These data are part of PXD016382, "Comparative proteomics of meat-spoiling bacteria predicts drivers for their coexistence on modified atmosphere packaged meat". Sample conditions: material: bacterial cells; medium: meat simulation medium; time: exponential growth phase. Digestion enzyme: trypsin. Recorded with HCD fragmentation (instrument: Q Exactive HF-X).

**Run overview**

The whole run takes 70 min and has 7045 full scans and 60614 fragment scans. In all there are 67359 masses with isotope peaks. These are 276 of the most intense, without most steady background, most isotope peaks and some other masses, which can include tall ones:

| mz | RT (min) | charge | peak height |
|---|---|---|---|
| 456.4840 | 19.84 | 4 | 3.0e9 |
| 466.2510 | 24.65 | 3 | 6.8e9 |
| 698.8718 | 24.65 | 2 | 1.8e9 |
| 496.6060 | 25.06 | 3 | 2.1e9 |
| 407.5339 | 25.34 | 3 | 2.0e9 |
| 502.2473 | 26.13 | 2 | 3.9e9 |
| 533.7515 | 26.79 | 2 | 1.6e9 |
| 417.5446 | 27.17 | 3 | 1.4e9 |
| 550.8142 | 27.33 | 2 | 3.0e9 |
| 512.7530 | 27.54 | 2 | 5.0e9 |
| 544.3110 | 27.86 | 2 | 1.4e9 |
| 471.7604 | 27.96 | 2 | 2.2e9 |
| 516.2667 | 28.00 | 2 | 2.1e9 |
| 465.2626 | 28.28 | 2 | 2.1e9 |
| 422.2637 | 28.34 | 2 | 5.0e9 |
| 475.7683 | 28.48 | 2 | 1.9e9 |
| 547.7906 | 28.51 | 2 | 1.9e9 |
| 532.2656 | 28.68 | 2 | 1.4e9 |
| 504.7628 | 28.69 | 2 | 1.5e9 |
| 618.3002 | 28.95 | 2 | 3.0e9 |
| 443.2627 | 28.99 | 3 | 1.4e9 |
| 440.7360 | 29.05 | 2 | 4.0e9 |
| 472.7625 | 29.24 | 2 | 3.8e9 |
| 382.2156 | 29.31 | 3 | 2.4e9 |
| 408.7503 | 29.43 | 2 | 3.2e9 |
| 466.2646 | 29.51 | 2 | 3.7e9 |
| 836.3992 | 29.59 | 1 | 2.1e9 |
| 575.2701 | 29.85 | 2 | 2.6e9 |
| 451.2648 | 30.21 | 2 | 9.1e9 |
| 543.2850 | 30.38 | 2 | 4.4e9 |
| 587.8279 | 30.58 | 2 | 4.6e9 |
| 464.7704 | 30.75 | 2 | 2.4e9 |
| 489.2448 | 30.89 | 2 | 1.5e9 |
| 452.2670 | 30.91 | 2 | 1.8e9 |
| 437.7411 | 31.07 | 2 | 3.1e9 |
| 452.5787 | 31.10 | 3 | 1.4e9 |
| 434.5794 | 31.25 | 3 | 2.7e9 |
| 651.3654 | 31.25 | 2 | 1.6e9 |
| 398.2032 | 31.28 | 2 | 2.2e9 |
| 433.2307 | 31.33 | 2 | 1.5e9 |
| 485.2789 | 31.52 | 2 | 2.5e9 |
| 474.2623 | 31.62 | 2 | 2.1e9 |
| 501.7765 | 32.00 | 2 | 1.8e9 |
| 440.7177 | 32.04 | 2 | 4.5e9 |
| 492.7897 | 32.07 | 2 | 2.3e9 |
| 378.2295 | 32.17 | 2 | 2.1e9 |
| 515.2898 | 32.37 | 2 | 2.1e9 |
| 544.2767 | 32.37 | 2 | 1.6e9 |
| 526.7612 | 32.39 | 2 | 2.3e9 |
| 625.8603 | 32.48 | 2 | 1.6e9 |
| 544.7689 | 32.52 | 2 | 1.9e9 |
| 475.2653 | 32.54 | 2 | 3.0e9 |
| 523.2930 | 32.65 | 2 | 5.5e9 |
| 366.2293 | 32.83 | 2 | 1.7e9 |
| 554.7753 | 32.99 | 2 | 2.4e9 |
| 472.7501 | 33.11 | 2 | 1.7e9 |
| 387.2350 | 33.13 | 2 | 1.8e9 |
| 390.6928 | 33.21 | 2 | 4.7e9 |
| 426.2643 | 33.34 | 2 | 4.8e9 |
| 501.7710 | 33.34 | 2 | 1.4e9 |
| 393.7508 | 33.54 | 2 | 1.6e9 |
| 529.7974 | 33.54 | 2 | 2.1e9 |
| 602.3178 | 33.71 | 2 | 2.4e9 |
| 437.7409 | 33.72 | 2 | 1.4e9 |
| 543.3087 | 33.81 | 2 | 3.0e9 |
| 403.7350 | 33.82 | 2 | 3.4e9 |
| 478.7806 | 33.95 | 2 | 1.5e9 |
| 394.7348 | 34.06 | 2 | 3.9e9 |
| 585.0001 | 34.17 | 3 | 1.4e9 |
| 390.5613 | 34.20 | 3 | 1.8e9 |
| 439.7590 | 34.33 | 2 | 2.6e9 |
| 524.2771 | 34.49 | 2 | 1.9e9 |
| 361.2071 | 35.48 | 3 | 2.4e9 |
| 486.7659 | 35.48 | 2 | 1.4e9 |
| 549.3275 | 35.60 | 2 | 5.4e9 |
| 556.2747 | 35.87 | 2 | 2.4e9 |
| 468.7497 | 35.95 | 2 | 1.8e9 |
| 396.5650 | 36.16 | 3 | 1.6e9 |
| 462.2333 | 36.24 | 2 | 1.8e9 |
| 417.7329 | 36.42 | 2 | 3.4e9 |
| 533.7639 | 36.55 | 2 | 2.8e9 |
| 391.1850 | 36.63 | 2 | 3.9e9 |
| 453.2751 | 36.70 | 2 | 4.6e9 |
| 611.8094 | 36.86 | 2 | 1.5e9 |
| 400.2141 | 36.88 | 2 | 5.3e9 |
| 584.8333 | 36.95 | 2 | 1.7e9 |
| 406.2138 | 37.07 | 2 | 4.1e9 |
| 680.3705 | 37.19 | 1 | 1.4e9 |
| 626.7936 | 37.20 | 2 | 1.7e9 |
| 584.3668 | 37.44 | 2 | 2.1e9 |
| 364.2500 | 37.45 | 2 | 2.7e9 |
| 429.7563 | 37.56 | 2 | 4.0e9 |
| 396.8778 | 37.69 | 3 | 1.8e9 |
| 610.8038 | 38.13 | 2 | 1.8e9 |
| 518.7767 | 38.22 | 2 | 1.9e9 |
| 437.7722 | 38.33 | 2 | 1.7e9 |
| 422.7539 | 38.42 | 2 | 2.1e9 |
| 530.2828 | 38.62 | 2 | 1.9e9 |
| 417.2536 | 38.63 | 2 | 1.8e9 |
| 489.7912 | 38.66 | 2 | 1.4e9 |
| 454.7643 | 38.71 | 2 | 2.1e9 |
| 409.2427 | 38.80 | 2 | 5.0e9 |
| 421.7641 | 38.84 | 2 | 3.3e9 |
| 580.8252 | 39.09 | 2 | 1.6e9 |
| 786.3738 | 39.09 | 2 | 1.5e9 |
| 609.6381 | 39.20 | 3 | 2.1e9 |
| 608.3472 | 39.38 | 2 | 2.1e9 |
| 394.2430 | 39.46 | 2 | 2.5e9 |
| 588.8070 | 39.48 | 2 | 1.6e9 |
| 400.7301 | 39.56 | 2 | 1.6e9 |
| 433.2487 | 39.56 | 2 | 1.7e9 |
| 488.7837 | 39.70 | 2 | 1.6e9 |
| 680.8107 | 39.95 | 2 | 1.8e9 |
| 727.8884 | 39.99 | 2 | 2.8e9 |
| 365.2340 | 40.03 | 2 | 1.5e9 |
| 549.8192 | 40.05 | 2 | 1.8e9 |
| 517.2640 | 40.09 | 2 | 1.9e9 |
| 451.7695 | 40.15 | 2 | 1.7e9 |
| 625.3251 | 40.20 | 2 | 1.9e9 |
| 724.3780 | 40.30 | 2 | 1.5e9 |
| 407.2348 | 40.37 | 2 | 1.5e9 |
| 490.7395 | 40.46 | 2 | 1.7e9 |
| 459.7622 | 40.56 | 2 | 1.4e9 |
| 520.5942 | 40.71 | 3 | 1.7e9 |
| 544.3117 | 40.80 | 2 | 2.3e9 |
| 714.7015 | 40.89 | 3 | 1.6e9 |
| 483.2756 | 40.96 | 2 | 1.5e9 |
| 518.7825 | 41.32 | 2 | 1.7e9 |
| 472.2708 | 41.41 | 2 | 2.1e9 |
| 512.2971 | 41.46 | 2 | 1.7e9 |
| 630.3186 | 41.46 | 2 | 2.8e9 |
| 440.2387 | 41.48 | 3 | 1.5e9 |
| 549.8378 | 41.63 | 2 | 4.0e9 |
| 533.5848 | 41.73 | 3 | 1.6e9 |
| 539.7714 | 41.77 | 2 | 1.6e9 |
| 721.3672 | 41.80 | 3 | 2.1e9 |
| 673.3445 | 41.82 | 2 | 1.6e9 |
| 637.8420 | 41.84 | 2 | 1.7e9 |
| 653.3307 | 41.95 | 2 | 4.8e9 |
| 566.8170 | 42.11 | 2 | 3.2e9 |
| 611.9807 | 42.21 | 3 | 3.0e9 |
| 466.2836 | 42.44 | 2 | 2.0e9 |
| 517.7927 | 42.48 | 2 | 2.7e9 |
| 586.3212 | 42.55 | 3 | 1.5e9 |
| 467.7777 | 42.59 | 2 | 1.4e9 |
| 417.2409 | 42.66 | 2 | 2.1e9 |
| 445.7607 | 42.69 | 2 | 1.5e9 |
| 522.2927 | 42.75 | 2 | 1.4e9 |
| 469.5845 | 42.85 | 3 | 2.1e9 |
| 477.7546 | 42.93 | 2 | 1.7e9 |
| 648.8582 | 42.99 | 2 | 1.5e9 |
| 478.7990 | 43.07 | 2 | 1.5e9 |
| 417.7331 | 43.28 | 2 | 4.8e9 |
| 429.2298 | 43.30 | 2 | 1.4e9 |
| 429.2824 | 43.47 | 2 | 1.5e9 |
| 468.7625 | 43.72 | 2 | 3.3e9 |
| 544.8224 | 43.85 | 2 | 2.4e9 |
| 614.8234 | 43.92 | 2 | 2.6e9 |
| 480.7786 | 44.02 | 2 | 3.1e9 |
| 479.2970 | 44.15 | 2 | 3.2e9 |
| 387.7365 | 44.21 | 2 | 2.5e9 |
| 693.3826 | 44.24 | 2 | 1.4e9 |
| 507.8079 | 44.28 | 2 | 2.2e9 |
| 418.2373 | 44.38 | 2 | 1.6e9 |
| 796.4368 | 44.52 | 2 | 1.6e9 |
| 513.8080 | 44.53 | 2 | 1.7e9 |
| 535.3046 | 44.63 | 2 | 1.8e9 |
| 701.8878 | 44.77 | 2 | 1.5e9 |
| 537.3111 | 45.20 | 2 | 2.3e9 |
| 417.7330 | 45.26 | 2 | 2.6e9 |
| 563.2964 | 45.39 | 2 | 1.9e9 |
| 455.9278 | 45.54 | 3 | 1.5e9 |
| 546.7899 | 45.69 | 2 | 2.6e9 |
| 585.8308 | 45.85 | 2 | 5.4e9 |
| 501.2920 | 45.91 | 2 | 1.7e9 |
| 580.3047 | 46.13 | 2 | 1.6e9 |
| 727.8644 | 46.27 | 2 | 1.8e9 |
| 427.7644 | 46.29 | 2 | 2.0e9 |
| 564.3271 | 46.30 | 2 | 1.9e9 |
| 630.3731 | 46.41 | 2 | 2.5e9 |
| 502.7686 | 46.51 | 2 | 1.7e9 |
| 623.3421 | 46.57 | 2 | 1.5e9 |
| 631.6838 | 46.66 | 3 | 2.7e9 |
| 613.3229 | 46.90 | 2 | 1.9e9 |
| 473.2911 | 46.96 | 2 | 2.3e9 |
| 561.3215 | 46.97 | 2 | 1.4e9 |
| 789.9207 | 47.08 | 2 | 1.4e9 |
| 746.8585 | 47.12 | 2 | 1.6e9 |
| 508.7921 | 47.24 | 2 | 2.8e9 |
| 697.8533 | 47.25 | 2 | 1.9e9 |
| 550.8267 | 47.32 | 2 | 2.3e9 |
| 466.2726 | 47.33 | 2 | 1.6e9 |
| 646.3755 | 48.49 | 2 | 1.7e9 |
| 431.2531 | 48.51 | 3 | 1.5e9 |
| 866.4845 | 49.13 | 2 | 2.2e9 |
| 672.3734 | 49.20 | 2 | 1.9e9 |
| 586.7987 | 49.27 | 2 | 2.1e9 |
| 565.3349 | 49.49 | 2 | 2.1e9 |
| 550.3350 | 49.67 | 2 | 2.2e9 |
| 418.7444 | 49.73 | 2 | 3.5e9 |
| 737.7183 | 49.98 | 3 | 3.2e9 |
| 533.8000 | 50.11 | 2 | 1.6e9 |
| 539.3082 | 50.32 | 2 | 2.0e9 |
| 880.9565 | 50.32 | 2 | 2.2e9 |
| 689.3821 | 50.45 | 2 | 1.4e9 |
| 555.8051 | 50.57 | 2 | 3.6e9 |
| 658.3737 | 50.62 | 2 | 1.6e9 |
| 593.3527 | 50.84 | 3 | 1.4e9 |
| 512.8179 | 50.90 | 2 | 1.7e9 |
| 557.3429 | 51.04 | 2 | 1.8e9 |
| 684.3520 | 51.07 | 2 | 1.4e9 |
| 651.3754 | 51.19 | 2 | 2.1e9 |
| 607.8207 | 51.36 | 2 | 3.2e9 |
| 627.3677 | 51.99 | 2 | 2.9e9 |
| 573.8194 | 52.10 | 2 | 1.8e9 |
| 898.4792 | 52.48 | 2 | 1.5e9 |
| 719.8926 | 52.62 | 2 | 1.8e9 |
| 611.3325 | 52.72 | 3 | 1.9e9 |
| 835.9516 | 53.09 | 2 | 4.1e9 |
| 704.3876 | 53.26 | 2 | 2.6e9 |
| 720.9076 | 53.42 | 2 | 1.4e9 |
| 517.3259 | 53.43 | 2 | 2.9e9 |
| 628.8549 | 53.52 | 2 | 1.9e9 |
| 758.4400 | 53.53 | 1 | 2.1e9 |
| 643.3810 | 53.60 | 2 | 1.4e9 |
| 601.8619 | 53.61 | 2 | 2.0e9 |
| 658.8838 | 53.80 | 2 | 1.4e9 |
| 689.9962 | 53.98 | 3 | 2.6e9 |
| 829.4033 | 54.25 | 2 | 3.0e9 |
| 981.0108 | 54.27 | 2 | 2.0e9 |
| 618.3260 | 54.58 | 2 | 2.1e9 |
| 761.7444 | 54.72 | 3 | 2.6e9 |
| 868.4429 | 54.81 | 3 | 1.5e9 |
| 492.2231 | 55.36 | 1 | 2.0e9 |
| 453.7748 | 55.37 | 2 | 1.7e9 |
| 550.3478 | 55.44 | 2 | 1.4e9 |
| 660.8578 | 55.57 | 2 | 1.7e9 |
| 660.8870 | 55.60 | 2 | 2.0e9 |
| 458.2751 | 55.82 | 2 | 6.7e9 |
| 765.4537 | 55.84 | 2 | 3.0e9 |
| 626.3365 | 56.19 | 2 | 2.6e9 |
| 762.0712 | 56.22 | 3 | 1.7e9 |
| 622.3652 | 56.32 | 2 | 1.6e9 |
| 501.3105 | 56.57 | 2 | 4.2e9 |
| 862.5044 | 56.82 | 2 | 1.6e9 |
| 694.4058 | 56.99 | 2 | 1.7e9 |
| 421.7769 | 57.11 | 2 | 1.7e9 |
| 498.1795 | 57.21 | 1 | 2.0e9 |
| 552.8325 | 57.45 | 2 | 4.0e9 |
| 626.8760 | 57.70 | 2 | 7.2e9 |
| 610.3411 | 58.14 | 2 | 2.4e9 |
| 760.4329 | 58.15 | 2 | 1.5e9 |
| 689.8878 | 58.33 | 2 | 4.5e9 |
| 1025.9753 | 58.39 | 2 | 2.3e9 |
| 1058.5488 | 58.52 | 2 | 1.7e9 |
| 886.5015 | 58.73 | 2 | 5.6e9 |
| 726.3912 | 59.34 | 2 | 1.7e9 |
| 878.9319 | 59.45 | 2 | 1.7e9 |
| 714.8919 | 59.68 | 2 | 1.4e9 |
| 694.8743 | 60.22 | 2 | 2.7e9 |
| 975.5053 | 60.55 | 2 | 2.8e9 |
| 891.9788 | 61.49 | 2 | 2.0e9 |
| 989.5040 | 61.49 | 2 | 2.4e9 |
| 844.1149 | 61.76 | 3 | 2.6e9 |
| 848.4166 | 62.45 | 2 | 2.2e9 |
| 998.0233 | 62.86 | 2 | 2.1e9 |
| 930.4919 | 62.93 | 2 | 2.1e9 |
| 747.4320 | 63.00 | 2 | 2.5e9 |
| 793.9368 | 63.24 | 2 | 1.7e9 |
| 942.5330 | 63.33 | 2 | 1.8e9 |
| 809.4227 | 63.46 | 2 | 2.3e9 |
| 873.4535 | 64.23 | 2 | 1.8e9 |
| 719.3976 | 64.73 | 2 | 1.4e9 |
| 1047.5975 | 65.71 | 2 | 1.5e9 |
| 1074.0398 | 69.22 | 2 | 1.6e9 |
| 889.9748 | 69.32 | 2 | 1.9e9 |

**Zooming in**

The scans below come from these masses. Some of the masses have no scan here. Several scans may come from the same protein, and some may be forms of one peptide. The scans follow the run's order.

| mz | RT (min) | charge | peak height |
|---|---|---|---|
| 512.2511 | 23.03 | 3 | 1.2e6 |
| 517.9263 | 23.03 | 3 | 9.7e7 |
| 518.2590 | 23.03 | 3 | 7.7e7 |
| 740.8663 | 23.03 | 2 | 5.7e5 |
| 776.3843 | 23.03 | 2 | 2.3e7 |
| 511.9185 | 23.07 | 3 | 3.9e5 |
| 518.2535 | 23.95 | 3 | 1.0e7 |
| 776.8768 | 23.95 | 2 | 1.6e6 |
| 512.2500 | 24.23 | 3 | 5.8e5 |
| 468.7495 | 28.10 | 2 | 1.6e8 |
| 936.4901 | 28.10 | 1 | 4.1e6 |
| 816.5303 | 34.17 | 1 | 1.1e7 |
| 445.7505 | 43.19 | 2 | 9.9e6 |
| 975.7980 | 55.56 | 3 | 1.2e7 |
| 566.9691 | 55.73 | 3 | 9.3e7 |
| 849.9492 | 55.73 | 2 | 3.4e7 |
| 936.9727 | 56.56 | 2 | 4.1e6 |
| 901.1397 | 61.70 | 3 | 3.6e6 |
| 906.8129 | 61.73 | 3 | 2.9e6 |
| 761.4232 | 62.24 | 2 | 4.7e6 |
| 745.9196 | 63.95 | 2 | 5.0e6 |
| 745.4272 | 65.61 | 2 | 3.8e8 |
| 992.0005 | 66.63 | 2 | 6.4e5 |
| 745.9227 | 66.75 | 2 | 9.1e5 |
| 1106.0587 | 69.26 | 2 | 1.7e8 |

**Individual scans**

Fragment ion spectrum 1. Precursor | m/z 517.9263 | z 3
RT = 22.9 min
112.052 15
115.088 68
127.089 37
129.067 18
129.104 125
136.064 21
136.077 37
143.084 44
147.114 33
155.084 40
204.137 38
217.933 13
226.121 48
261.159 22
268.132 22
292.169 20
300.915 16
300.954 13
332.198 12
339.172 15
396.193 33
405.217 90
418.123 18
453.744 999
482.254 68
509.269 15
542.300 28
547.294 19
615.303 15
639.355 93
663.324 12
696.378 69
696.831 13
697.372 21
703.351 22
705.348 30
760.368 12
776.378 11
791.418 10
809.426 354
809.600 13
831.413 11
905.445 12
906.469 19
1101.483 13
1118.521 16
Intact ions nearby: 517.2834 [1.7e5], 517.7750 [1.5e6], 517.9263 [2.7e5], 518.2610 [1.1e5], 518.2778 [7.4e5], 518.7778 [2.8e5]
Peaks accounted for: y1 +K 147.11; y2 +N 261.16; y3 +A 332.20; y5 +NT 547.29; y10 1118.52; y12++ +YK 705.35; b2 +AA 143.08; y1-H2O 129.10; y11-NH3++ 615.30; y12-NH3++ 696.83; a2 115.09; Imm-Y 136.08
Best match: AAYKVDQNDNTANK
P(correct): 90%
From: dextransucrase (KIJ07_01180, A0ABS7V231)

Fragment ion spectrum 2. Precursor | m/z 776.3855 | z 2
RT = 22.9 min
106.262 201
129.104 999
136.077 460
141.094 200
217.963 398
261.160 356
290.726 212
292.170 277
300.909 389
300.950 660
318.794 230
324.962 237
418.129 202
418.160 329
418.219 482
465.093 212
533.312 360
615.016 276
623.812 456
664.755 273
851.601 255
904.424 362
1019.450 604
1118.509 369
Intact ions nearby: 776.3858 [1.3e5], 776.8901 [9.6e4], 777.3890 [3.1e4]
Peaks accounted for: y2 +NK 261.16; y8 904.42; y9 +D 1019.45; y10 +V 1118.51; y11++ +K 623.81; b5 533.31; y1-H2O 129.10; Imm-Y 136.08
Best match: AAYKVDQNDNTANK
P(correct): 90%
From: dextransucrase (KIJ07_01180, A0ABS7V231)

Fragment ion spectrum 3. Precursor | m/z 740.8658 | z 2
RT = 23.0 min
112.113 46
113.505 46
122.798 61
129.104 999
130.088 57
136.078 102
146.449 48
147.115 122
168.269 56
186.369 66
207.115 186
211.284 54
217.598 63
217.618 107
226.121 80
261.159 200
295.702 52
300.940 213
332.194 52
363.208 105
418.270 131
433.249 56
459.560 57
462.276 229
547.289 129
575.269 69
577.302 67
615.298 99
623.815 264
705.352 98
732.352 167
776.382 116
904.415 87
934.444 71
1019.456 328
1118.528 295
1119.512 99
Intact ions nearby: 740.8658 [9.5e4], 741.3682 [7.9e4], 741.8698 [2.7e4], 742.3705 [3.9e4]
Relative to scan 2, the neutral mass is about 71.04 Da lighter. The two peak together, so the shorter may have broken off the longer in the ion source. The peaks in common include scan 2's y2, y8, y9, y10 and y11++. Moved by the same mass: that scan's b5 to 462.28 (b4 here).
Peaks accounted for: y1 +K 147.12; y2 +N 261.16; y3 +A 332.19; y4 +T 433.25; y5 +N 547.29; y8 +QND 904.42; y9 +D 1019.46; y10 +V 1118.53; y11++ +K 623.82; b3 +AYK 363.21; b4 +V 462.28; b5 +D 577.30; b6 +Q 705.35; b8 +ND 934.44; b10++ +NT 575.27; y1-H2O 129.10; y1-NH3 130.09; y11-NH3++ 615.30; a2 207.12; precursor-NH3++ 732.35; Imm-Y 136.08
Best match: AYKVDQNDNTANK
P(correct): 99%
From: dextransucrase (KIJ07_01180, A0ABS7V231)

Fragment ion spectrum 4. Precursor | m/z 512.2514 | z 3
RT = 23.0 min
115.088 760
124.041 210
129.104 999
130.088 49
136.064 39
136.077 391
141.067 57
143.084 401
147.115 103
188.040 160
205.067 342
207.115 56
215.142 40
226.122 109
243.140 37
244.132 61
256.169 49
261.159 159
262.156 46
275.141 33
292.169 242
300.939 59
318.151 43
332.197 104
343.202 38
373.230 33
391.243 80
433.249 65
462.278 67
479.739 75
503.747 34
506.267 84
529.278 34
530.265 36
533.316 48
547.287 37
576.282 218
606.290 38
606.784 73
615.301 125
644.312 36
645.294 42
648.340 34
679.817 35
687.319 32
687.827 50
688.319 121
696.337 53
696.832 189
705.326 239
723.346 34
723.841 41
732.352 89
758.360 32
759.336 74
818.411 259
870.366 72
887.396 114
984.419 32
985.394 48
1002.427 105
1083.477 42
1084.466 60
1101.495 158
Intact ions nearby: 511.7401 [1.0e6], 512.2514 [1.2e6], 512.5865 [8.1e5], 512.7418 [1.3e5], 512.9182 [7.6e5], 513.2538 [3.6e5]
Relative to scan 2, the neutral mass is about 17.02 Da lighter. Recurring here: scan 2's b5 and y2. Shifted by that mass, divided by the ion's charge: scan 2's y8 to 887.40, y9 to 1002.43, y10 to 1101.50, y11++ to 615.30.
Peaks accounted for: y1 +K 147.12; y2 +N 261.16; y3 +A 332.20; y4 +T 433.25; y5 +N 547.29; y7 +N[-17.0265]D 759.34; y8 +Q 887.40; y9 +D 1002.43; y10 +V 1101.50; y11++ +K 615.30; y12++ +Y 696.83; y13++ +A 732.35; b2 +AA 143.08; b5 +YKV 533.32; b6 +D 648.34; y1-H2O 129.10; y1-NH3 130.09; y2-NH3 244.13; y5-H2O 529.28; y5-NH3 530.27; y6-H2O 644.31; y6-NH3 645.29; y8-NH3 870.37; y9-H2O 984.42; y9-NH3 985.39; y10-H2O 1083.48; y11-H2O++ 606.29; y11-NH3++ 606.78; y12-H2O++ 687.83; y12-NH3++ 688.32; y13-H2O++ 723.35; y13-NH3++ 723.84; a2 115.09; int(YK) 292.17; int(KVD) 343.20; int(AYKV) 462.28; int(YKVD) 506.27; Imm-Y 136.08
Best match: AAYKVDQN[-17.0265]DNTANK
P(correct): 55%
Also possible: AAYKVDQ[-17.0265]NDNTANK (confidence 10%); AAYKVDQNDN[-17.0265]TANK (confidence 5%)
The peaks do not settle the modification site.
From: dextransucrase (KIJ07_01180, A0ABS7V231), if the peptide is right

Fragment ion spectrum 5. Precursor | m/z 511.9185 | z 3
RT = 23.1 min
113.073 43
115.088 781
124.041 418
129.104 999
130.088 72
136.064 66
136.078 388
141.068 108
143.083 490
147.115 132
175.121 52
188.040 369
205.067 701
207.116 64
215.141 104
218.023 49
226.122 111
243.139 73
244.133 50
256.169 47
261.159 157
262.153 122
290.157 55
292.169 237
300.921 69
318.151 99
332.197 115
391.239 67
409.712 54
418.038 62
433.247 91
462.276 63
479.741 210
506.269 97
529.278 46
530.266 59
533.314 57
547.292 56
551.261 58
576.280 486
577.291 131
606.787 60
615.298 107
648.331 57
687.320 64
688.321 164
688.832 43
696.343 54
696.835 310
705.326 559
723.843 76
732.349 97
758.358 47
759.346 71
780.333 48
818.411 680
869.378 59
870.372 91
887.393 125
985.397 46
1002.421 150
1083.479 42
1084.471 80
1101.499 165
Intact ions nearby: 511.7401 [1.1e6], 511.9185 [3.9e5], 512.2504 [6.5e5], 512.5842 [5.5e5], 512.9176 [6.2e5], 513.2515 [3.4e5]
Against scan 1, this peptide measures about 18.02 Da lighter. The peaks in common include scan 1's b2, y1, y2, y3 and y5. Moved by the same mass, divided by the ion's charge: scan 1's y12++ to 696.34.
Peaks accounted for: y1 +K 147.12; y2 +N 261.16; y3 +A 332.20; y4 +T 433.25; y5 +N 547.29; y12++ 696.34; b2 +AA 143.08; b5 +YKV 533.31; b10 1101.50; b10++ 551.26; y1-H2O 129.10; y1-NH3 130.09; y2-NH3 244.13; y5-H2O 529.28; y5-NH3 530.27; y7-H2O 758.36; y7-NH3 759.35; y8-NH3 887.39; a2 115.09; int(YKV) 391.24; int(AYKV) 462.28; Imm-Y 136.08
Best match: AAYKVD[-18.0106]QNDNTANK
P(correct): 65%
Also possible: AAYKVDQND[-18.0106]NTANK (confidence 25%)
The peaks do not settle the modification site.
From: dextransucrase (KIJ07_01180, A0ABS7V231)

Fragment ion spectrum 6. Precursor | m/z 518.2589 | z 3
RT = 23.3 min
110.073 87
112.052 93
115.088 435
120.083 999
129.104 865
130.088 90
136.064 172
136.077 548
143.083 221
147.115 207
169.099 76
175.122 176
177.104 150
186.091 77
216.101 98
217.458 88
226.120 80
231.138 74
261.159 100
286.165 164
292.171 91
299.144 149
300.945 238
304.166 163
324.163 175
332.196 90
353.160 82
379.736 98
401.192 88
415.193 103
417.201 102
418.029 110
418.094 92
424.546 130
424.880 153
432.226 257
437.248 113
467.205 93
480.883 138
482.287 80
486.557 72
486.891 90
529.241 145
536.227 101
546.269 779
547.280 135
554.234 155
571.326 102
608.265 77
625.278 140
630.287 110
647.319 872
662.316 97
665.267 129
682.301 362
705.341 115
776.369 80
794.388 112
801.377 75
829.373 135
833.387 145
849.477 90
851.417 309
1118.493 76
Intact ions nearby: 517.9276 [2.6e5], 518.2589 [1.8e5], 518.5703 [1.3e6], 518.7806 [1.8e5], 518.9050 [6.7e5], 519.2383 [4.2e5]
Peaks accounted for: y1 +K 147.12; y2 +N 261.16; y3 +A 332.20; y5 +NT 547.28; y6 +D 662.32; y7 +N 776.37; y12++ 705.34; b2 +AA 143.08; y1-H2O 129.10; y1-NH3 130.09; a2 115.09; Imm-Y 136.08
Best match: AAYKVDQNDNTANK with an M+1 precursor
P(correct): 98%
From: dextransucrase (KIJ07_01180, A0ABS7V231)

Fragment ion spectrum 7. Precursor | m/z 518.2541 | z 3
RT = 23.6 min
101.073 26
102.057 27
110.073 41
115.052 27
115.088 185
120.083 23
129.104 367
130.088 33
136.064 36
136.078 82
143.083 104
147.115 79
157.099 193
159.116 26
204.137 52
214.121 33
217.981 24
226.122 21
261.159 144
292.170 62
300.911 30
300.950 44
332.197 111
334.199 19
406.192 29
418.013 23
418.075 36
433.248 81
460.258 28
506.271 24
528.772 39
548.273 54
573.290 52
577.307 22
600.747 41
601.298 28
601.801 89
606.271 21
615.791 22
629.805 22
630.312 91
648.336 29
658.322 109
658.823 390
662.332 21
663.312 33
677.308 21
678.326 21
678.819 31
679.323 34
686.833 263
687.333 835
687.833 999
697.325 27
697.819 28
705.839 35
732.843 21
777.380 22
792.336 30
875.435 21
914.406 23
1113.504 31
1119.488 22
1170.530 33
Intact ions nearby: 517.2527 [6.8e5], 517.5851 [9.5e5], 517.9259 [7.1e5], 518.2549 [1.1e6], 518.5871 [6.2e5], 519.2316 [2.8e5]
Compared with scan 1, the neutral mass is about 0.98 Da heavier. Shared peaks include that scan's b2, y1, y2 and y3. Moved by the same mass, divided by the ion's charge: that scan's y5 to 548.27, y12++ to 705.84.
Peaks accounted for: y1 +K 147.12; y2 +N 261.16; y3 +A 332.20; y4 +T 433.25; y5 +N[+0.9840] 548.27; y12++ 705.84; b2 +AA 143.08; b6 648.34; y1-H2O 129.10; y1-NH3 130.09; y11-NH3++ 615.79; y12-NH3++ 697.33; y13-NH3++ 732.84; a2 115.09; Imm-Q 101.07; Imm-Y 136.08
Best match: AAYKVDQNDN[+0.9840]TANK
P(correct): 98%
From: dextransucrase (KIJ07_01180, A0ABS7V231)

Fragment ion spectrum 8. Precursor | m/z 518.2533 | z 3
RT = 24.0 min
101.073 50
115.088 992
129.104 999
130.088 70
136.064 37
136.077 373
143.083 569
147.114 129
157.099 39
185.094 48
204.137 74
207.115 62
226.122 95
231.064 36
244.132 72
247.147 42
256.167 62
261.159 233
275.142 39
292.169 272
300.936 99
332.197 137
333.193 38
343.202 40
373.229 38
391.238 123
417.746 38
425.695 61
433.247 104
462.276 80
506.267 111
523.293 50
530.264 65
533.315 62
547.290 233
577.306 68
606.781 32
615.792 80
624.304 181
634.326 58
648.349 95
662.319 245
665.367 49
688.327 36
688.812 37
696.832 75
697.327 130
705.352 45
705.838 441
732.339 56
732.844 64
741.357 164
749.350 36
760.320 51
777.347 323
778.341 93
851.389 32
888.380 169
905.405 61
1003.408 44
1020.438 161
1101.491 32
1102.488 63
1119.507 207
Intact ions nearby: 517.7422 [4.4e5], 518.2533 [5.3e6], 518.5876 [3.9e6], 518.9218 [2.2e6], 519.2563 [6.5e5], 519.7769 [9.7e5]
Same precursor as scan 7 and at about the same time. A modification may sit on another residue here, which would move the fragments between the two sites. Recurring here: scan 7's b2, b6, y1, y2, y3, y4 and y12++.
Peaks accounted for: y1 +K 147.11; y2 +N 261.16; y3 +A 332.20; y4 +T 433.25; y5 +N 547.29; y6 +D 662.32; y7 +N[+0.9840] 777.35; y8 +Q 905.41; y9 +D 1020.44; y10 +V 1119.51; y11++ +K 624.30; y12++ +Y 705.84; y13++ +A 741.36; b2 +AA 143.08; b5 +YKV 533.32; b6 +D 648.35; y1-H2O 129.10; y1-NH3 130.09; y2-NH3 244.13; y5-NH3 530.26; y7-NH3 760.32; y8-NH3 888.38; y9-NH3 1003.41; y10-H2O 1101.49; y11-NH3++ 615.79; y12-H2O++ 696.83; y12-NH3++ 697.33; y13-NH3++ 732.84; b10-H2O 1102.49; a2 115.09; int(N[+0.9840]D) 231.06; int(YK) 292.17; int(KVD) 343.20; int(YKV) 391.24; int(AYKV) 462.28; int(YKVD) 506.27; Imm-Q 101.07; Imm-Y 136.08
Best match: AAYKVDQN[+0.9840]DNTANK
P(correct): 99%
From: dextransucrase (KIJ07_01180, A0ABS7V231)

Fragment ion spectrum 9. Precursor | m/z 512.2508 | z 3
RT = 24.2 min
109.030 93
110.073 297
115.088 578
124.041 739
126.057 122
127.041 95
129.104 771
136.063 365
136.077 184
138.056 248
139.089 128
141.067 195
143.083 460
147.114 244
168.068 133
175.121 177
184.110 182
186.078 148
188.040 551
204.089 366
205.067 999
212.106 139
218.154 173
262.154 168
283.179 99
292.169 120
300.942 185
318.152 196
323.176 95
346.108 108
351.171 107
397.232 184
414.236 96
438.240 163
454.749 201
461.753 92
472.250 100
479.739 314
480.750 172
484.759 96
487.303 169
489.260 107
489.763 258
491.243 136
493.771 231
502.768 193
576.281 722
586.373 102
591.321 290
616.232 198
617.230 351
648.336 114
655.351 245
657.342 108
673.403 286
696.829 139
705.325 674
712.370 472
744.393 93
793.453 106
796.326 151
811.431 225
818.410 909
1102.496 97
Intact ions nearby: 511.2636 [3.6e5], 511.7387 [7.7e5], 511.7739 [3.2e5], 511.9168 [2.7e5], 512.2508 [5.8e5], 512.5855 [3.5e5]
Peaks accounted for: y1 +K 147.11; y12++ 696.83; b2 +AA 143.08; b6 648.34; b10 1102.50; y1-H2O 129.10; a2 115.09; Imm-Y 136.08
Best match: AAYKVDQN[-17.0265]DNTANK
P(correct): 10%
Also possible: AAYKVDQNDN[-17.0265]TANK (confidence 10%); AAYKVDQNDNTAN[-17.0265]K (confidence 5%); AAYKVDQ[-17.0265]NDNTANK (confidence 5%)
The peaks do not settle the modification site.
From: dextransucrase (KIJ07_01180, A0ABS7V231), if the peptide is right

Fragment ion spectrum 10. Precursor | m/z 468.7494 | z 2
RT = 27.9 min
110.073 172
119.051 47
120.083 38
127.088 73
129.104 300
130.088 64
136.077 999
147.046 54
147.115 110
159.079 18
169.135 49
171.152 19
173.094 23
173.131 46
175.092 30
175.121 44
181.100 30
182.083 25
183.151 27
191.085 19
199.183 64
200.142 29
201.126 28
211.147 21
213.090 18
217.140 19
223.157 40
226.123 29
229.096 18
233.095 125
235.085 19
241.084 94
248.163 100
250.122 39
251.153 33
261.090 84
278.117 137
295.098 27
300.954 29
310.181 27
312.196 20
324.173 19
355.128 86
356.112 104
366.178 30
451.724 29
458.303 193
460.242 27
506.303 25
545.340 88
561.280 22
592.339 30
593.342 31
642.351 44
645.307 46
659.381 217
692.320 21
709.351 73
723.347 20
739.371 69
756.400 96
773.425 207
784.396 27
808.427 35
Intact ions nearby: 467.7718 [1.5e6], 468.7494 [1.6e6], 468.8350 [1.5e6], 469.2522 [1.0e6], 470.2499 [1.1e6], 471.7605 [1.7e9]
Peaks accounted for: y1 +K 147.12; y2 +T 248.16; y4 +PL 458.30; y5 +S 545.34; y6 +N 659.38; y7 +N 773.43; b2 +YN 278.12; y1-H2O 129.10; y1-NH3 130.09; y6-NH3 642.35; y7-NH3 756.40; b2-NH3 261.09; a2 250.12; int(PL-CO) 183.15; int(PL) 211.15; int(NN) 229.10; int(PLT) 312.20; Imm-Y 136.08
Best match: YNNSPLTK
P(correct): 99%
From: dextransucrase (KIJ07_01180, A0ABS7V231)

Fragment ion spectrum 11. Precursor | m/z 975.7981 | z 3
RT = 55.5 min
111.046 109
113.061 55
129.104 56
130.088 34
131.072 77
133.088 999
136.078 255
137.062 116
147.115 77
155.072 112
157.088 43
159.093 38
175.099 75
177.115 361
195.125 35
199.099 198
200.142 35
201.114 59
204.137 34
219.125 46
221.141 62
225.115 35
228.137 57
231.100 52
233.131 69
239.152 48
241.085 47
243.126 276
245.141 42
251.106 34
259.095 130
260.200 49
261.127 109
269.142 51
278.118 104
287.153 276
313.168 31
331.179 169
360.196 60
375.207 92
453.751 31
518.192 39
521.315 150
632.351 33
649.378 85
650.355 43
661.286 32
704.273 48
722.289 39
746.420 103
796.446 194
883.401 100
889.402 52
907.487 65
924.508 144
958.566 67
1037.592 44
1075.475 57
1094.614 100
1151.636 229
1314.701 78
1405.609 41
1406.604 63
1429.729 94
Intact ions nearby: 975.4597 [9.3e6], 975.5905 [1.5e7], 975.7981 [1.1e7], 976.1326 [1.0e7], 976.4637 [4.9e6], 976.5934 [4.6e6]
Peaks accounted for: y1 +K 147.12; y2 +L 260.20; y3++ +F 204.14; y5 +GG 521.32; y6 +Q 649.38; y7 +F 796.45; y8 +Q 924.51; y9 +L 1037.59; y10 +G 1094.61; y11 +G 1151.64; y12 +Y 1314.70; y13 +D 1429.73; b2 +EE 259.10; b5 +YNW 722.29; y1-H2O 129.10; y1-NH3 130.09; y6-NH3 632.35; y8-NH3 907.49; b2-H2O 241.09; b4-H2O 518.19; b5-H2O 704.27; a2 231.10; int(GGL) 228.14; int(YGG) 278.12; int(GGFL) 375.21; Imm-Y 136.08; Imm-W 159.09
Best match: EEYNWSDKSENIDYGGLQFQGGFLK with an M+1 precursor
P(correct): 95%
From: dextransucrase (KIJ07_01180, A0ABS7V231)

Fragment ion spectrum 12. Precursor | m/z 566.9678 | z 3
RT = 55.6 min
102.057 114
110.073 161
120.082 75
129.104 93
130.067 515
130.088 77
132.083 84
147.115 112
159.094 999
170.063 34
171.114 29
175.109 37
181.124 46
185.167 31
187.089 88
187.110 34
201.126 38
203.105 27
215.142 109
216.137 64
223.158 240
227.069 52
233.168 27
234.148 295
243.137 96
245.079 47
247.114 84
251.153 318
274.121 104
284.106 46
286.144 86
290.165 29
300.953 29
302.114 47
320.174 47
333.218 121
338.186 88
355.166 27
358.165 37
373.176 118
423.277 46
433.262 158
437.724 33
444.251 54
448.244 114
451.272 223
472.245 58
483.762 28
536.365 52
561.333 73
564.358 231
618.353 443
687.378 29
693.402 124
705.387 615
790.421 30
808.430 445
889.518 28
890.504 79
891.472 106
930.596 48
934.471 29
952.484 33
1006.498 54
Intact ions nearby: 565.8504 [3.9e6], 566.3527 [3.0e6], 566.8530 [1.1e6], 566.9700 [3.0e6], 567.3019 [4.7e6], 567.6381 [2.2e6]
Peaks accounted for: y1 +K 147.12; y2 +S 234.15; y3 +V 333.22; y4 +D 448.24; y5 +L 561.33; y6 +G 618.35; y7 +S 705.39; y8 +W 891.47; y9 +D 1006.50; b2 +HI 251.15; b3 +S 338.19; b4 +I 451.27; b5 +L 564.36; b6 +E 693.40; b7 +D 808.43; y1-H2O 129.10; y1-NH3 130.09; y2-H2O 216.14; y7-H2O 687.38; y8-NH3++ 437.72; b3-H2O 320.17; b4-H2O 433.26; b7-H2O 790.42; a2 223.16; a4 423.28; a5 536.37; int(GL) 171.11; int(VS) 187.11; int(IS) 201.13; int(LE-CO) 215.14; int(ED-H2O) 227.07; int(LE) 243.14; int(ED) 245.08; int(WS) 274.12; int(GLD) 286.14; int(LED) 358.17; int(SGLD) 373.18; Imm-E 102.06; Imm-H 110.07; Imm-W 159.09
Best match: HISILEDWSGLDVSK
P(correct): 99%
From: dextransucrase (KIJ07_01180, A0ABS7V231)

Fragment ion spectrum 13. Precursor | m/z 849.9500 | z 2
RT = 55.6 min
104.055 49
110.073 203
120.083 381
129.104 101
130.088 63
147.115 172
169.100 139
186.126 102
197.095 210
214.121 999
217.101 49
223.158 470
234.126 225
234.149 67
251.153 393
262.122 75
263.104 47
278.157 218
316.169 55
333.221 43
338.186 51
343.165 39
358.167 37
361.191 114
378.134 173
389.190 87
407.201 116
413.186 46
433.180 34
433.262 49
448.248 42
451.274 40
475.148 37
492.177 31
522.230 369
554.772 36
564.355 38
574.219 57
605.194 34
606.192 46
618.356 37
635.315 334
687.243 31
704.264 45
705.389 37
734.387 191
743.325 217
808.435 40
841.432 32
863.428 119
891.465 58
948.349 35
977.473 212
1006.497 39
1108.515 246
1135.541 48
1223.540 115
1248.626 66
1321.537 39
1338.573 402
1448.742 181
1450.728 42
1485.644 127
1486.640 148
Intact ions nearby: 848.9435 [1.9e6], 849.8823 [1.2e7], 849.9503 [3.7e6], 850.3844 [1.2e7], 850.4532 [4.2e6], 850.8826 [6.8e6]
The same neutral mass as scan 12, at another charge and at about the same time. Recurring here: that scan's y1, y2, y3, y4, y6, y7, y8 and y9.
Peaks accounted for: y1 +K 147.12; y2 +S 234.15; y3 +V 333.22; y4 +D 448.25; y6 +GL 618.36; y7 +S 705.39; y8 +W 891.47; y9 +D 1006.50; y10 +E 1135.54; y11 +L 1248.63; y13 +SI 1448.74; b2 +HI 251.15; b3 +S 338.19; b4 +I 451.27; b5 +L 564.36; b7 +ED 808.44; y1-H2O 129.10; y1-NH3 130.09; b4-H2O 433.26; a2 223.16; precursor-NH3++ 841.43; int(LED) 358.17; Imm-H 110.07
Best match: HISILEDWSGLDVSK
P(correct): 99%
From: dextransucrase (KIJ07_01180, A0ABS7V231)

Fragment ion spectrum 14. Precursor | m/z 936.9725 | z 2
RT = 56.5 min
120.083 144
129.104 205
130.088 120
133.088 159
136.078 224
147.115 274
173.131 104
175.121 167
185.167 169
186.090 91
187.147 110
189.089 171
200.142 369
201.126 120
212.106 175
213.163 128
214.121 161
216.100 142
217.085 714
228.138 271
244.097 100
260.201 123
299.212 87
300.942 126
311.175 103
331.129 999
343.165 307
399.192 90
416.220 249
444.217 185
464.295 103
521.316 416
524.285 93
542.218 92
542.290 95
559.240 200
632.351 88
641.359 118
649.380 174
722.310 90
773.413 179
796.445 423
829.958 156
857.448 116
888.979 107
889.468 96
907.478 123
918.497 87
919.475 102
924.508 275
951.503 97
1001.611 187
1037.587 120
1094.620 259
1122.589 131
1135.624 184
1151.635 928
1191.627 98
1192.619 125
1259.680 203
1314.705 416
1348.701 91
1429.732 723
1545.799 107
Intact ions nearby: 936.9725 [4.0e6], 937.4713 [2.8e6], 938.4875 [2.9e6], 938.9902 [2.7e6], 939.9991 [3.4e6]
Peaks accounted for: y1 +K 147.12; y2 +L 260.20; y4 +GF 464.30; y5 +G 521.32; y6 +Q 649.38; y7 +F 796.45; y8 +Q 924.51; y9 +L 1037.59; y10 +G 1094.62; y11 +G 1151.64; y12 +Y 1314.71; y13 +D 1429.73; b2 +SE 217.09; b3 +N 331.13; b4 +I 444.22; b5 +D 559.24; b6 +Y 722.31; y1-H2O 129.10; y1-NH3 130.09; y6-NH3 632.35; y8-NH3 907.48; b5-NH3 542.22; a2 189.09; a4 416.22; int(QG) 186.09; int(NI-CO) 200.14; int(EN-CO) 216.10; int(NI) 228.14; int(EN) 244.10; int(NID) 343.17; Imm-F 120.08; Imm-Y 136.08
Best match: SENIDYGGLQFQGGFLK
P(correct): 99%
From: dextransucrase (KIJ07_01180, A0ABS7V231)

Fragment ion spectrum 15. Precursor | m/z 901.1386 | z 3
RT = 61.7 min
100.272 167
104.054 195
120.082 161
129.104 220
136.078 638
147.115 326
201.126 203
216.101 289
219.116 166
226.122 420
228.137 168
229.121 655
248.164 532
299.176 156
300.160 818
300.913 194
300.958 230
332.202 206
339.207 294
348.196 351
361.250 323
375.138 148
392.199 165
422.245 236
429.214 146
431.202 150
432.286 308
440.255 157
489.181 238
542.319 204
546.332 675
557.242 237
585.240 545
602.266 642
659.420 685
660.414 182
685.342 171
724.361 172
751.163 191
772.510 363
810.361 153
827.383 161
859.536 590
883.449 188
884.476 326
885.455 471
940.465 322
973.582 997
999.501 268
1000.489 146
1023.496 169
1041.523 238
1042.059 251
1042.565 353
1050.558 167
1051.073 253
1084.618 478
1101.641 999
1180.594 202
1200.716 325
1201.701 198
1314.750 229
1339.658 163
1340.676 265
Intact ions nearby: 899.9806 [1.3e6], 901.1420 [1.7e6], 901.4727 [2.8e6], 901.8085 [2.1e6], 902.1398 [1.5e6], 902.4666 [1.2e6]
Peaks accounted for: y1 +K 147.12; y2 +T 248.16; y3 +L 361.25; y4 +A 432.29; y5 +N 546.33; y6 +L 659.42; y7 +L 772.51; y8 +S 859.54; y9 +N 973.58; y10 +Q 1101.64; y11 +V 1200.72; y12 +N 1314.75; b2 +ID 229.12; b3 +A 300.16; b4 +M 431.20; b6 +GN 602.27; b8 +PQ 827.38; b9 +L 940.47; b10 +T 1041.52; y1-H2O 129.10; y10-NH3 1084.62; y10-H2O++ 542.32; y19-NH3++ 1042.06; b6-NH3 585.24; b8-NH3 810.36; b10-H2O 1023.50; a2 201.13; int(NT) 216.10; int(PQ) 226.12; int(VQ) 228.14; int(LNA) 299.18; int(PQL) 339.21; int(DAMG) 375.14; int(NTNV) 429.21; int(PQLT) 440.26; int(PQLTMN) 685.34; Imm-M 104.05; y19-NH3++ isotope 1042.57
Best match: IDAMGNPQLTMNTNVQNSLLNALTK
P(correct): 99%
From: dextransucrase (KIJ07_01180, A0ABS7V231)

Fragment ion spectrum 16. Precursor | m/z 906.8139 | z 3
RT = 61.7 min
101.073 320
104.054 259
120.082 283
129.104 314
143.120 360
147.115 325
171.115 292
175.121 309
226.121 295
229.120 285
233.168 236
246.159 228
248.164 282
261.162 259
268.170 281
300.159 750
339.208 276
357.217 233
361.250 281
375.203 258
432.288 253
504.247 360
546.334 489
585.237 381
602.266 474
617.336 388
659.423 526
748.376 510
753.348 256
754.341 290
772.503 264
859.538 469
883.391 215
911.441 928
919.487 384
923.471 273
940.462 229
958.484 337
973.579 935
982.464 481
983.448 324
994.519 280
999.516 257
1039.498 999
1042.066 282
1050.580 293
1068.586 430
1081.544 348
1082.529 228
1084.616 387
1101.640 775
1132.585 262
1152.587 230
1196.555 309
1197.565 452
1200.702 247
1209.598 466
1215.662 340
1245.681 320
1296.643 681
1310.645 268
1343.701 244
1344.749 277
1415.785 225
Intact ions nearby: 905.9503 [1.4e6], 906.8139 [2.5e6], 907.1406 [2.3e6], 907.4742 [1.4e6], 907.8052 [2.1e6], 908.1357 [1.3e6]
Peaks accounted for: y1 +K 147.12; y2 +T 248.16; y3 +L 361.25; y4 +A 432.29; y5 +N 546.33; y6 +L 659.42; y7 +L 772.50; y8 +S 859.54; y9 +N 973.58; y10 +Q 1101.64; y11 +V 1200.70; y13 +TN 1415.79; y22++ 1209.60; b2 +ID 229.12; b3 +A 300.16; b6 +MGN 602.27; b9 +PQL 940.46; y1-H2O 129.10; y10-NH3 1084.62; b6-NH3 585.24; int(PQL) 339.21; Imm-Q 101.07; Imm-M 104.05
Best match: IDAMGNPQLTM[+15.9949]NTNVQNSLLNALTK with an M+1 precursor
P(correct): 80%
Also possible: IDAMGNPQLTM[+15.9949]N[+0.9840]TNVQNSLLNALTK (confidence 5%)
The extra dalton could be deamidation or an isotope peak.
From: dextransucrase (KIJ07_01180, A0ABS7V231)

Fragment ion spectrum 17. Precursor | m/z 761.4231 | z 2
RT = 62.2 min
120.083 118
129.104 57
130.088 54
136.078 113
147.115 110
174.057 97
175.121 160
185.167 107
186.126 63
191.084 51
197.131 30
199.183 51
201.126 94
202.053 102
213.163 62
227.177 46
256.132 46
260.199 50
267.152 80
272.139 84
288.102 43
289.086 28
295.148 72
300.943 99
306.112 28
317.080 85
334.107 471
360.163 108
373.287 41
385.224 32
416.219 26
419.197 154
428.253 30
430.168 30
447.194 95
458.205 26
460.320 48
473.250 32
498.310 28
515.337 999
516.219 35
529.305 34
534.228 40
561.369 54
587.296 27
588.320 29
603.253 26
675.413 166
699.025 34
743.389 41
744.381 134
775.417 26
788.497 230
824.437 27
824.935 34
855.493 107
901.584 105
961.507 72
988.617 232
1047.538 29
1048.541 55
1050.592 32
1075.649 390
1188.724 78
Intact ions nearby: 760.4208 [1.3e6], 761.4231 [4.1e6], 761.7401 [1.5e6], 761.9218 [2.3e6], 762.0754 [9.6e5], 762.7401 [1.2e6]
Peaks accounted for: y1 +K 147.12; y2 +I 260.20; y3 +L 373.29; y4 +S 460.32; y5 +T 561.37; y6 +N 675.41; y7 +I 788.50; y8 +L 901.58; y9 +S 988.62; y10 +S 1075.65; b2 +W[+31.9898]D 334.11; b3 +I 447.19; b4 +S 534.23; y1-H2O 129.10; y1-NH3 130.09; b4-H2O 516.22; b5-H2O 603.25; a1 191.08; a2 306.11; a3 419.20; int(INTS) 416.22; int(SLIN) 428.25
Best match: W[+31.9898]DISSLINTSLIK
P(correct): 90%
From: dextransucrase (KIJ07_01180, A0ABS7V231)

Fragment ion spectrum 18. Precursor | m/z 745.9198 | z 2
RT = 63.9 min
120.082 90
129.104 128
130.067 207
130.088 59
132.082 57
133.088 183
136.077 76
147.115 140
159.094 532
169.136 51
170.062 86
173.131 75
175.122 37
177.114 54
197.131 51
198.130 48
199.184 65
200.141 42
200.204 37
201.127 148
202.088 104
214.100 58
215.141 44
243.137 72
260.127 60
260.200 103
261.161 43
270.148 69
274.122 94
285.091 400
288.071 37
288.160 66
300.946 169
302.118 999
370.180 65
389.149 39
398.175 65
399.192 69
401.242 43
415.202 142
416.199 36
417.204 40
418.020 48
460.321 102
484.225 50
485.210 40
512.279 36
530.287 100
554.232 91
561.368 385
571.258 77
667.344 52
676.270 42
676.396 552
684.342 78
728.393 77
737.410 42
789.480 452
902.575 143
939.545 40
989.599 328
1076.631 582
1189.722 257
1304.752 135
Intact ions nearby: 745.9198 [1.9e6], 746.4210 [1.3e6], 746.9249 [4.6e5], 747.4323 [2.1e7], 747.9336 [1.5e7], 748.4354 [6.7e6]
Relative to scan 17, the neutral mass is about 31.01 Da lighter. Shared peaks include scan 17's y1, y2, y4 and y5.
Peaks accounted for: y1 +K 147.12; y2 +I 260.20; y4 +SL 460.32; y5 +T 561.37; y6 +N[+0.9840] 676.40; y7 +I 789.48; y8 +L 902.58; y9 +S 989.60; y10 +S 1076.63; y11 +I 1189.72; y12 +D 1304.75; b2 +WD 302.12; b3 +I 415.20; y1-H2O 129.10; y1-NH3 130.09; b4-H2O 484.23; b5-H2O 571.26; b6-H2O 684.34; a2 274.12; precursor-NH3++ 737.41; int(IS-CO) 173.13; int(IS) 201.13; int(ISS-H2O) 270.15; int(ISS) 288.16; int(ISSL) 401.24; int(IN[+0.9840]TS) 417.20; Imm-W 159.09
Best match: WDISSLIN[+0.9840]TSLIK
P(correct): 99%
From: dextransucrase (KIJ07_01180, A0ABS7V231)

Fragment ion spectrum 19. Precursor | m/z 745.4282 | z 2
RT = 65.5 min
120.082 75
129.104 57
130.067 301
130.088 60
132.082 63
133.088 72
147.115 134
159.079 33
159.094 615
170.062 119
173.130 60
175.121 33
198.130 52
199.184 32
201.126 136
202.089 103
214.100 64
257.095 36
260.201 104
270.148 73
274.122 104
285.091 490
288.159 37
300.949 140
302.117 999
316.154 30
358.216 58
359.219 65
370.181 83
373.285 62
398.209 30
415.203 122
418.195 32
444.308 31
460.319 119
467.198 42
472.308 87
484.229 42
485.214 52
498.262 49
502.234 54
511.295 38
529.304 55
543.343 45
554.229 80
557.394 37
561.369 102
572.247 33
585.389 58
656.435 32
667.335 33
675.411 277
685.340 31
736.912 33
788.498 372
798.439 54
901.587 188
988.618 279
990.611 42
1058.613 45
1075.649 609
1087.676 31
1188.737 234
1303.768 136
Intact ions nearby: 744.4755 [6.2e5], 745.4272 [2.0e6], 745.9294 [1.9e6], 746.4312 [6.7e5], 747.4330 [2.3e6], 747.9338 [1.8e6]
Against scan 18, this peptide measures about 0.98 Da lighter. Shared peaks include that scan's b2, b3, y1, y2, y4 and y5. Shifted by that mass: scan 18's y6 to 675.41, y7 to 788.50, y8 to 901.59, y9 to 988.62, y10 to 1075.65.
Peaks accounted for: y1 +K 147.12; y2 +I 260.20; y3 +L 373.29; y4 +S 460.32; y5 +T 561.37; y6 +N 675.41; y7 +I 788.50; y8 +L 901.59; y9 +S 988.62; y10 +S 1075.65; y11 +I 1188.74; y12 +D 1303.77; b2 +WD 302.12; b3 +I 415.20; b4 +S 502.23; y1-H2O 129.10; y1-NH3 130.09; b4-H2O 484.23; a2 274.12; precursor-NH3++ 736.91; int(IS-CO) 173.13; int(IS) 201.13; int(ISS-H2O) 270.15; int(ISS) 288.16; int(DIS) 316.15; Imm-W 159.09
Best match: WDISSLINTSLIK
P(correct): 99%
From: dextransucrase (KIJ07_01180, A0ABS7V231)

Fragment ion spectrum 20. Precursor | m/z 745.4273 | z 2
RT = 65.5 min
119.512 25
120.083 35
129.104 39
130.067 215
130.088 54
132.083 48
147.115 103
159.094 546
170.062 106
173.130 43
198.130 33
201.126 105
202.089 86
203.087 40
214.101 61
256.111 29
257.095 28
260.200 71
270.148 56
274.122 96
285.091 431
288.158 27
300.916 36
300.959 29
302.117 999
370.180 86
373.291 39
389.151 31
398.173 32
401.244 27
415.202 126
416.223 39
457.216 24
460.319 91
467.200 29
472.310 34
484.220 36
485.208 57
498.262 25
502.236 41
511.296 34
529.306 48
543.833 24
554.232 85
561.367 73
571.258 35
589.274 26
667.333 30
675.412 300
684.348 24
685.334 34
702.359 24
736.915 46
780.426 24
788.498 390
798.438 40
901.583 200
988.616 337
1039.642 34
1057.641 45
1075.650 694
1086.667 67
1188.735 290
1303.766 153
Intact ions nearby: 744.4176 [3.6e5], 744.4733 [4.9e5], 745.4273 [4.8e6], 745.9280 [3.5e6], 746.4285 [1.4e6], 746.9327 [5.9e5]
The same precursor as scan 19 and at about the same time. Recurring here: scan 19's y5, y6, y7, y8, y9, y10, y11 and y12.
Peaks accounted for: y1 +K 147.12; y2 +I 260.20; y4 +SL 460.32; y5 +T 561.37; y6 +N 675.41; y7 +I 788.50; y8 +L 901.58; y9 +S 988.62; y10 +S 1075.65; y11 +I 1188.74; y12 +D 1303.77; b2 +WD 302.12; b3 +I 415.20; b4 +S 502.24; b5 +S 589.27; b6 +L 702.36; y1-H2O 129.10; y1-NH3 130.09; y10-H2O 1057.64; b5-H2O 571.26; b6-H2O 684.35; a2 274.12; precursor-NH3++ 736.92; int(IS-CO) 173.13; int(IS) 201.13; int(ISS-H2O) 270.15; int(ISS) 288.16; int(ISSL) 401.24; int(INTS) 416.22; Imm-W 159.09
Best match: WDISSLINTSLIK
P(correct): 99%
From: dextransucrase (KIJ07_01180, A0ABS7V231)

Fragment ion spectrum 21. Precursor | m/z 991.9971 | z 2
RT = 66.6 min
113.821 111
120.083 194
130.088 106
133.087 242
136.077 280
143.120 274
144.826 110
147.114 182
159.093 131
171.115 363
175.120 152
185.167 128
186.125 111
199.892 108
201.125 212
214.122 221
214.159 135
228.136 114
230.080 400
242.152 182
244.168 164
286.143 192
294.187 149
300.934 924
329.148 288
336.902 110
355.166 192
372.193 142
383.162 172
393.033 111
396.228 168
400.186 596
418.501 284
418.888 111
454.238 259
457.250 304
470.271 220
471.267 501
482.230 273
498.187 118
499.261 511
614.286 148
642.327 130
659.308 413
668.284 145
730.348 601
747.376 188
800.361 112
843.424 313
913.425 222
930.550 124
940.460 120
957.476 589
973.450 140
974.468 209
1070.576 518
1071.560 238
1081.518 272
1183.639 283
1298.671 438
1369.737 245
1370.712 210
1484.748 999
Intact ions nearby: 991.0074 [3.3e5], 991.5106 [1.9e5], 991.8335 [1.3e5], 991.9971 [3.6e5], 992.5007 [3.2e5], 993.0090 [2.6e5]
Peaks accounted for: y1 +K 147.11; y2 +F 294.19; y3 +Y 457.25; y5 +SD 659.31; y6 +A 730.35; y7 +I 843.42; y8 +N 957.48; y9 +L 1070.58; y10 +L 1183.64; y11 +D 1298.67; y12 +A 1369.74; y13 +D 1484.75; b2 +AV 171.12; b3 +D 286.14; b4 +N 400.19; b5 +V 499.26; b6 +D 614.29; b8 +AD 800.36; b9 +L 913.43; y1-NH3 130.09; y8-NH3 940.46; b4-NH3 383.16; b5-NH3 482.23; b7-NH3 668.28; a2 143.12; a4 372.19; int(NV-CO) 186.13; int(NV) 214.12; int(LN) 228.14; int(DN) 230.08; int(VDN) 329.15; Imm-F 120.08; Imm-Y 136.08
Best match: AVDNVDADLLNIASDYFK
P(correct): 99%
From: dextransucrase (KIJ07_01180, A0ABS7V231)

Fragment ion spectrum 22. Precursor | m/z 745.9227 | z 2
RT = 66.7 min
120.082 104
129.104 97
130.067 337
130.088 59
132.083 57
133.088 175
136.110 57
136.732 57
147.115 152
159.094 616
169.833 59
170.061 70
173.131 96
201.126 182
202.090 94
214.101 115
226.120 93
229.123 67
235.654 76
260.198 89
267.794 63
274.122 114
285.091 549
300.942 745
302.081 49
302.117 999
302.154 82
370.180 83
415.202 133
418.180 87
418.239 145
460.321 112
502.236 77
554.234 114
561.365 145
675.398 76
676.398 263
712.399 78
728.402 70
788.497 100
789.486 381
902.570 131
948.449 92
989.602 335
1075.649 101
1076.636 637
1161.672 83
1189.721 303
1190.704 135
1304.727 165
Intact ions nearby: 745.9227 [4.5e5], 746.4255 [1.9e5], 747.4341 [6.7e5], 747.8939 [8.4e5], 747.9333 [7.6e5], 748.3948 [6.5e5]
Same precursor as scan 18, but 3 min later. The peaks in common include scan 18's y4, y5, y6, y7, y8, y9, y10 and y11.
Peaks accounted for: y1 +K 147.12; y2 +I 260.20; y4 +SL 460.32; y5 +T 561.37; y6 +N[+0.9840] 676.40; y7 +I 789.49; y8 +L 902.57; y9 +S 989.60; y10 +S 1076.64; y11 +I 1189.72; b2 +WD 302.12; b3 +I 415.20; b4 +S 502.24; y1-H2O 129.10; y1-NH3 130.09; a2 274.12; int(IS-CO) 173.13; int(IS) 201.13; int(DI) 229.12; Imm-W 159.09
Best match: WDISSLIN[+0.9840]TSLIK
P(correct): 99%
From: dextransucrase (KIJ07_01180, A0ABS7V231)

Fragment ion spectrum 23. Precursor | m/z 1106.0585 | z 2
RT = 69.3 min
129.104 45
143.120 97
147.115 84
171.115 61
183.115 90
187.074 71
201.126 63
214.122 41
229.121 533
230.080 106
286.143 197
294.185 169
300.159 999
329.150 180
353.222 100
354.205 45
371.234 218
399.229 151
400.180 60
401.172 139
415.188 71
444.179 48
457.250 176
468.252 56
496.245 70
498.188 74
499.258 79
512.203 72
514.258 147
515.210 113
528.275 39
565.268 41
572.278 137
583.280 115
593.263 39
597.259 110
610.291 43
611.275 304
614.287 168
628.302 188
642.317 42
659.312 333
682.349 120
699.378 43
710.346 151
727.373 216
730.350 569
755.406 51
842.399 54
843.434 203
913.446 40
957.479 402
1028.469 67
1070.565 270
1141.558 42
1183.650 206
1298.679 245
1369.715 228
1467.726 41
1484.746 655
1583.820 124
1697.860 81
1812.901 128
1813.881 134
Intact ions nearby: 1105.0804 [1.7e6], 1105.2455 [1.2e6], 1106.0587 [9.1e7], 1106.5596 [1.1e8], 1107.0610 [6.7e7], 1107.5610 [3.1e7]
Relative to scan 21, this peptide measures about 228.12 Da heavier. Shared peaks include that scan's y6, y7, y8, y9, y10, y11, y12 and y13. Moved by the same mass: scan 21's b2 to 399.23 (b4 here), b3 to 514.26 (b5 here), b4 to 628.30 (b6 here), b5 to 727.37 (b7 here), b6 to 842.40 (b8 here).
Peaks accounted for: y1 +K 147.12; y2 +F 294.19; y3 +Y 457.25; y4 +D 572.28; y5 +S 659.31; y6 +A 730.35; y7 +I 843.43; y8 +N 957.48; y9 +L 1070.57; y10 +L 1183.65; y11 +D 1298.68; y12 +A 1369.72; y13 +D 1484.75; y14 +V 1583.82; y15 +N 1697.86; y16 +D 1812.90; b2 +ID 229.12; b3 +A 300.16; b4 +V 399.23; b5 +D 514.26; b6 +N 628.30; b7 +V 727.37; b8 +D 842.40; b9 +A 913.45; b10 +D 1028.47; b11 +L 1141.56; y1-H2O 129.10; y13-NH3 1467.73; b5-H2O 496.25; b6-H2O 610.29; b6-NH3 611.28; b7-NH3 710.35; a2 201.13; a4 371.23; a7 699.38; int(AV-CO) 143.12; int(AV) 171.12; int(DA) 187.07; int(NV) 214.12; int(DN) 230.08; int(DAV) 286.14; int(VDN) 329.15; int(DAVD) 401.17; int(DADL) 415.19; int(DNVD) 444.18
Best match: IDAVDNVDADLLNIASDYFK
P(correct): 99%
From: dextransucrase (KIJ07_01180, A0ABS7V231)

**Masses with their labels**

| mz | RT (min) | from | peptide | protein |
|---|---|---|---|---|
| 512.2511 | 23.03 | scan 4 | AAYKVDQN[-17.0265]DNTANK (uncertain) | dextransucrase (A0ABS7V231), if the peptide is right |
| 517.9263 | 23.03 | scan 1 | AAYKVDQNDNTANK | dextransucrase (A0ABS7V231) |
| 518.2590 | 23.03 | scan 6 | AAYKVDQNDNTANK with an M+1 precursor | dextransucrase (A0ABS7V231) |
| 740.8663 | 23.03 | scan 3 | AYKVDQNDNTANK | dextransucrase (A0ABS7V231) |
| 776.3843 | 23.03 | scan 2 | AAYKVDQNDNTANK | dextransucrase (A0ABS7V231) |
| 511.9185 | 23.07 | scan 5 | AAYKVD[-18.0106]QNDNTANK (site uncertain) | dextransucrase (A0ABS7V231) |
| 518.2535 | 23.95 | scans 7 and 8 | AAYKVDQN[+0.9840]DNTANK | dextransucrase (A0ABS7V231) |
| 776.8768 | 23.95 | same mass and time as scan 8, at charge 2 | AAYKVDQN[+0.9840]DNTANK | dextransucrase (A0ABS7V231) |
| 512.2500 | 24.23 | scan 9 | AAYKVDQN[-17.0265]DNTANK (only a guess) | dextransucrase (A0ABS7V231), if the peptide is right |
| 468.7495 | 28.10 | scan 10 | YNNSPLTK | dextransucrase (A0ABS7V231) |
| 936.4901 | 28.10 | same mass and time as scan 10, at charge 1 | YNNSPLTK | dextransucrase (A0ABS7V231) |
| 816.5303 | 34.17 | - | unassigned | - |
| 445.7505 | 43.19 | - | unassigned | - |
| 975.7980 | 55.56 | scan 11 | EEYNWSDKSENIDYGGLQFQGGFLK with an M+1 precursor | dextransucrase (A0ABS7V231) |
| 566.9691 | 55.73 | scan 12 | HISILEDWSGLDVSK | dextransucrase (A0ABS7V231) |
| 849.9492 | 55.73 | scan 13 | HISILEDWSGLDVSK | dextransucrase (A0ABS7V231) |
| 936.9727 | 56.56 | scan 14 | SENIDYGGLQFQGGFLK | dextransucrase (A0ABS7V231) |
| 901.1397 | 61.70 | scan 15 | IDAMGNPQLTMNTNVQNSLLNALTK | dextransucrase (A0ABS7V231) |
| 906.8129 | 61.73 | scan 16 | IDAMGNPQLTM[+15.9949]NTNVQNSLLNALTK with an M+1 precursor (uncertain) | dextransucrase (A0ABS7V231) |
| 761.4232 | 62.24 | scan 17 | W[+31.9898]DISSLINTSLIK | dextransucrase (A0ABS7V231) |
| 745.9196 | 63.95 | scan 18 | WDISSLIN[+0.9840]TSLIK | dextransucrase (A0ABS7V231) |
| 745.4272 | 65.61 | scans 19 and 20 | WDISSLINTSLIK | dextransucrase (A0ABS7V231) |
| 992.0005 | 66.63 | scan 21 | AVDNVDADLLNIASDYFK | dextransucrase (A0ABS7V231) |
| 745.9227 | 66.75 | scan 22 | WDISSLIN[+0.9840]TSLIK | dextransucrase (A0ABS7V231) |
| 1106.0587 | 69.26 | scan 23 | IDAVDNVDADLLNIASDYFK | dextransucrase (A0ABS7V231) |

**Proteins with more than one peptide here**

- Scans 1, 2, 3, 5, 6, 7, 8, 10, 11, 12, 13, 14, 15, 16, 17, 18, 19, 20, 21, 22 and 23: 10 peptides of dextransucrase (KIJ07_01180, A0ABS7V231). These scans cover residues 417-449, 520-593 and 599-611 of its 1870 residues. Scans 4 and 9 may belong here too.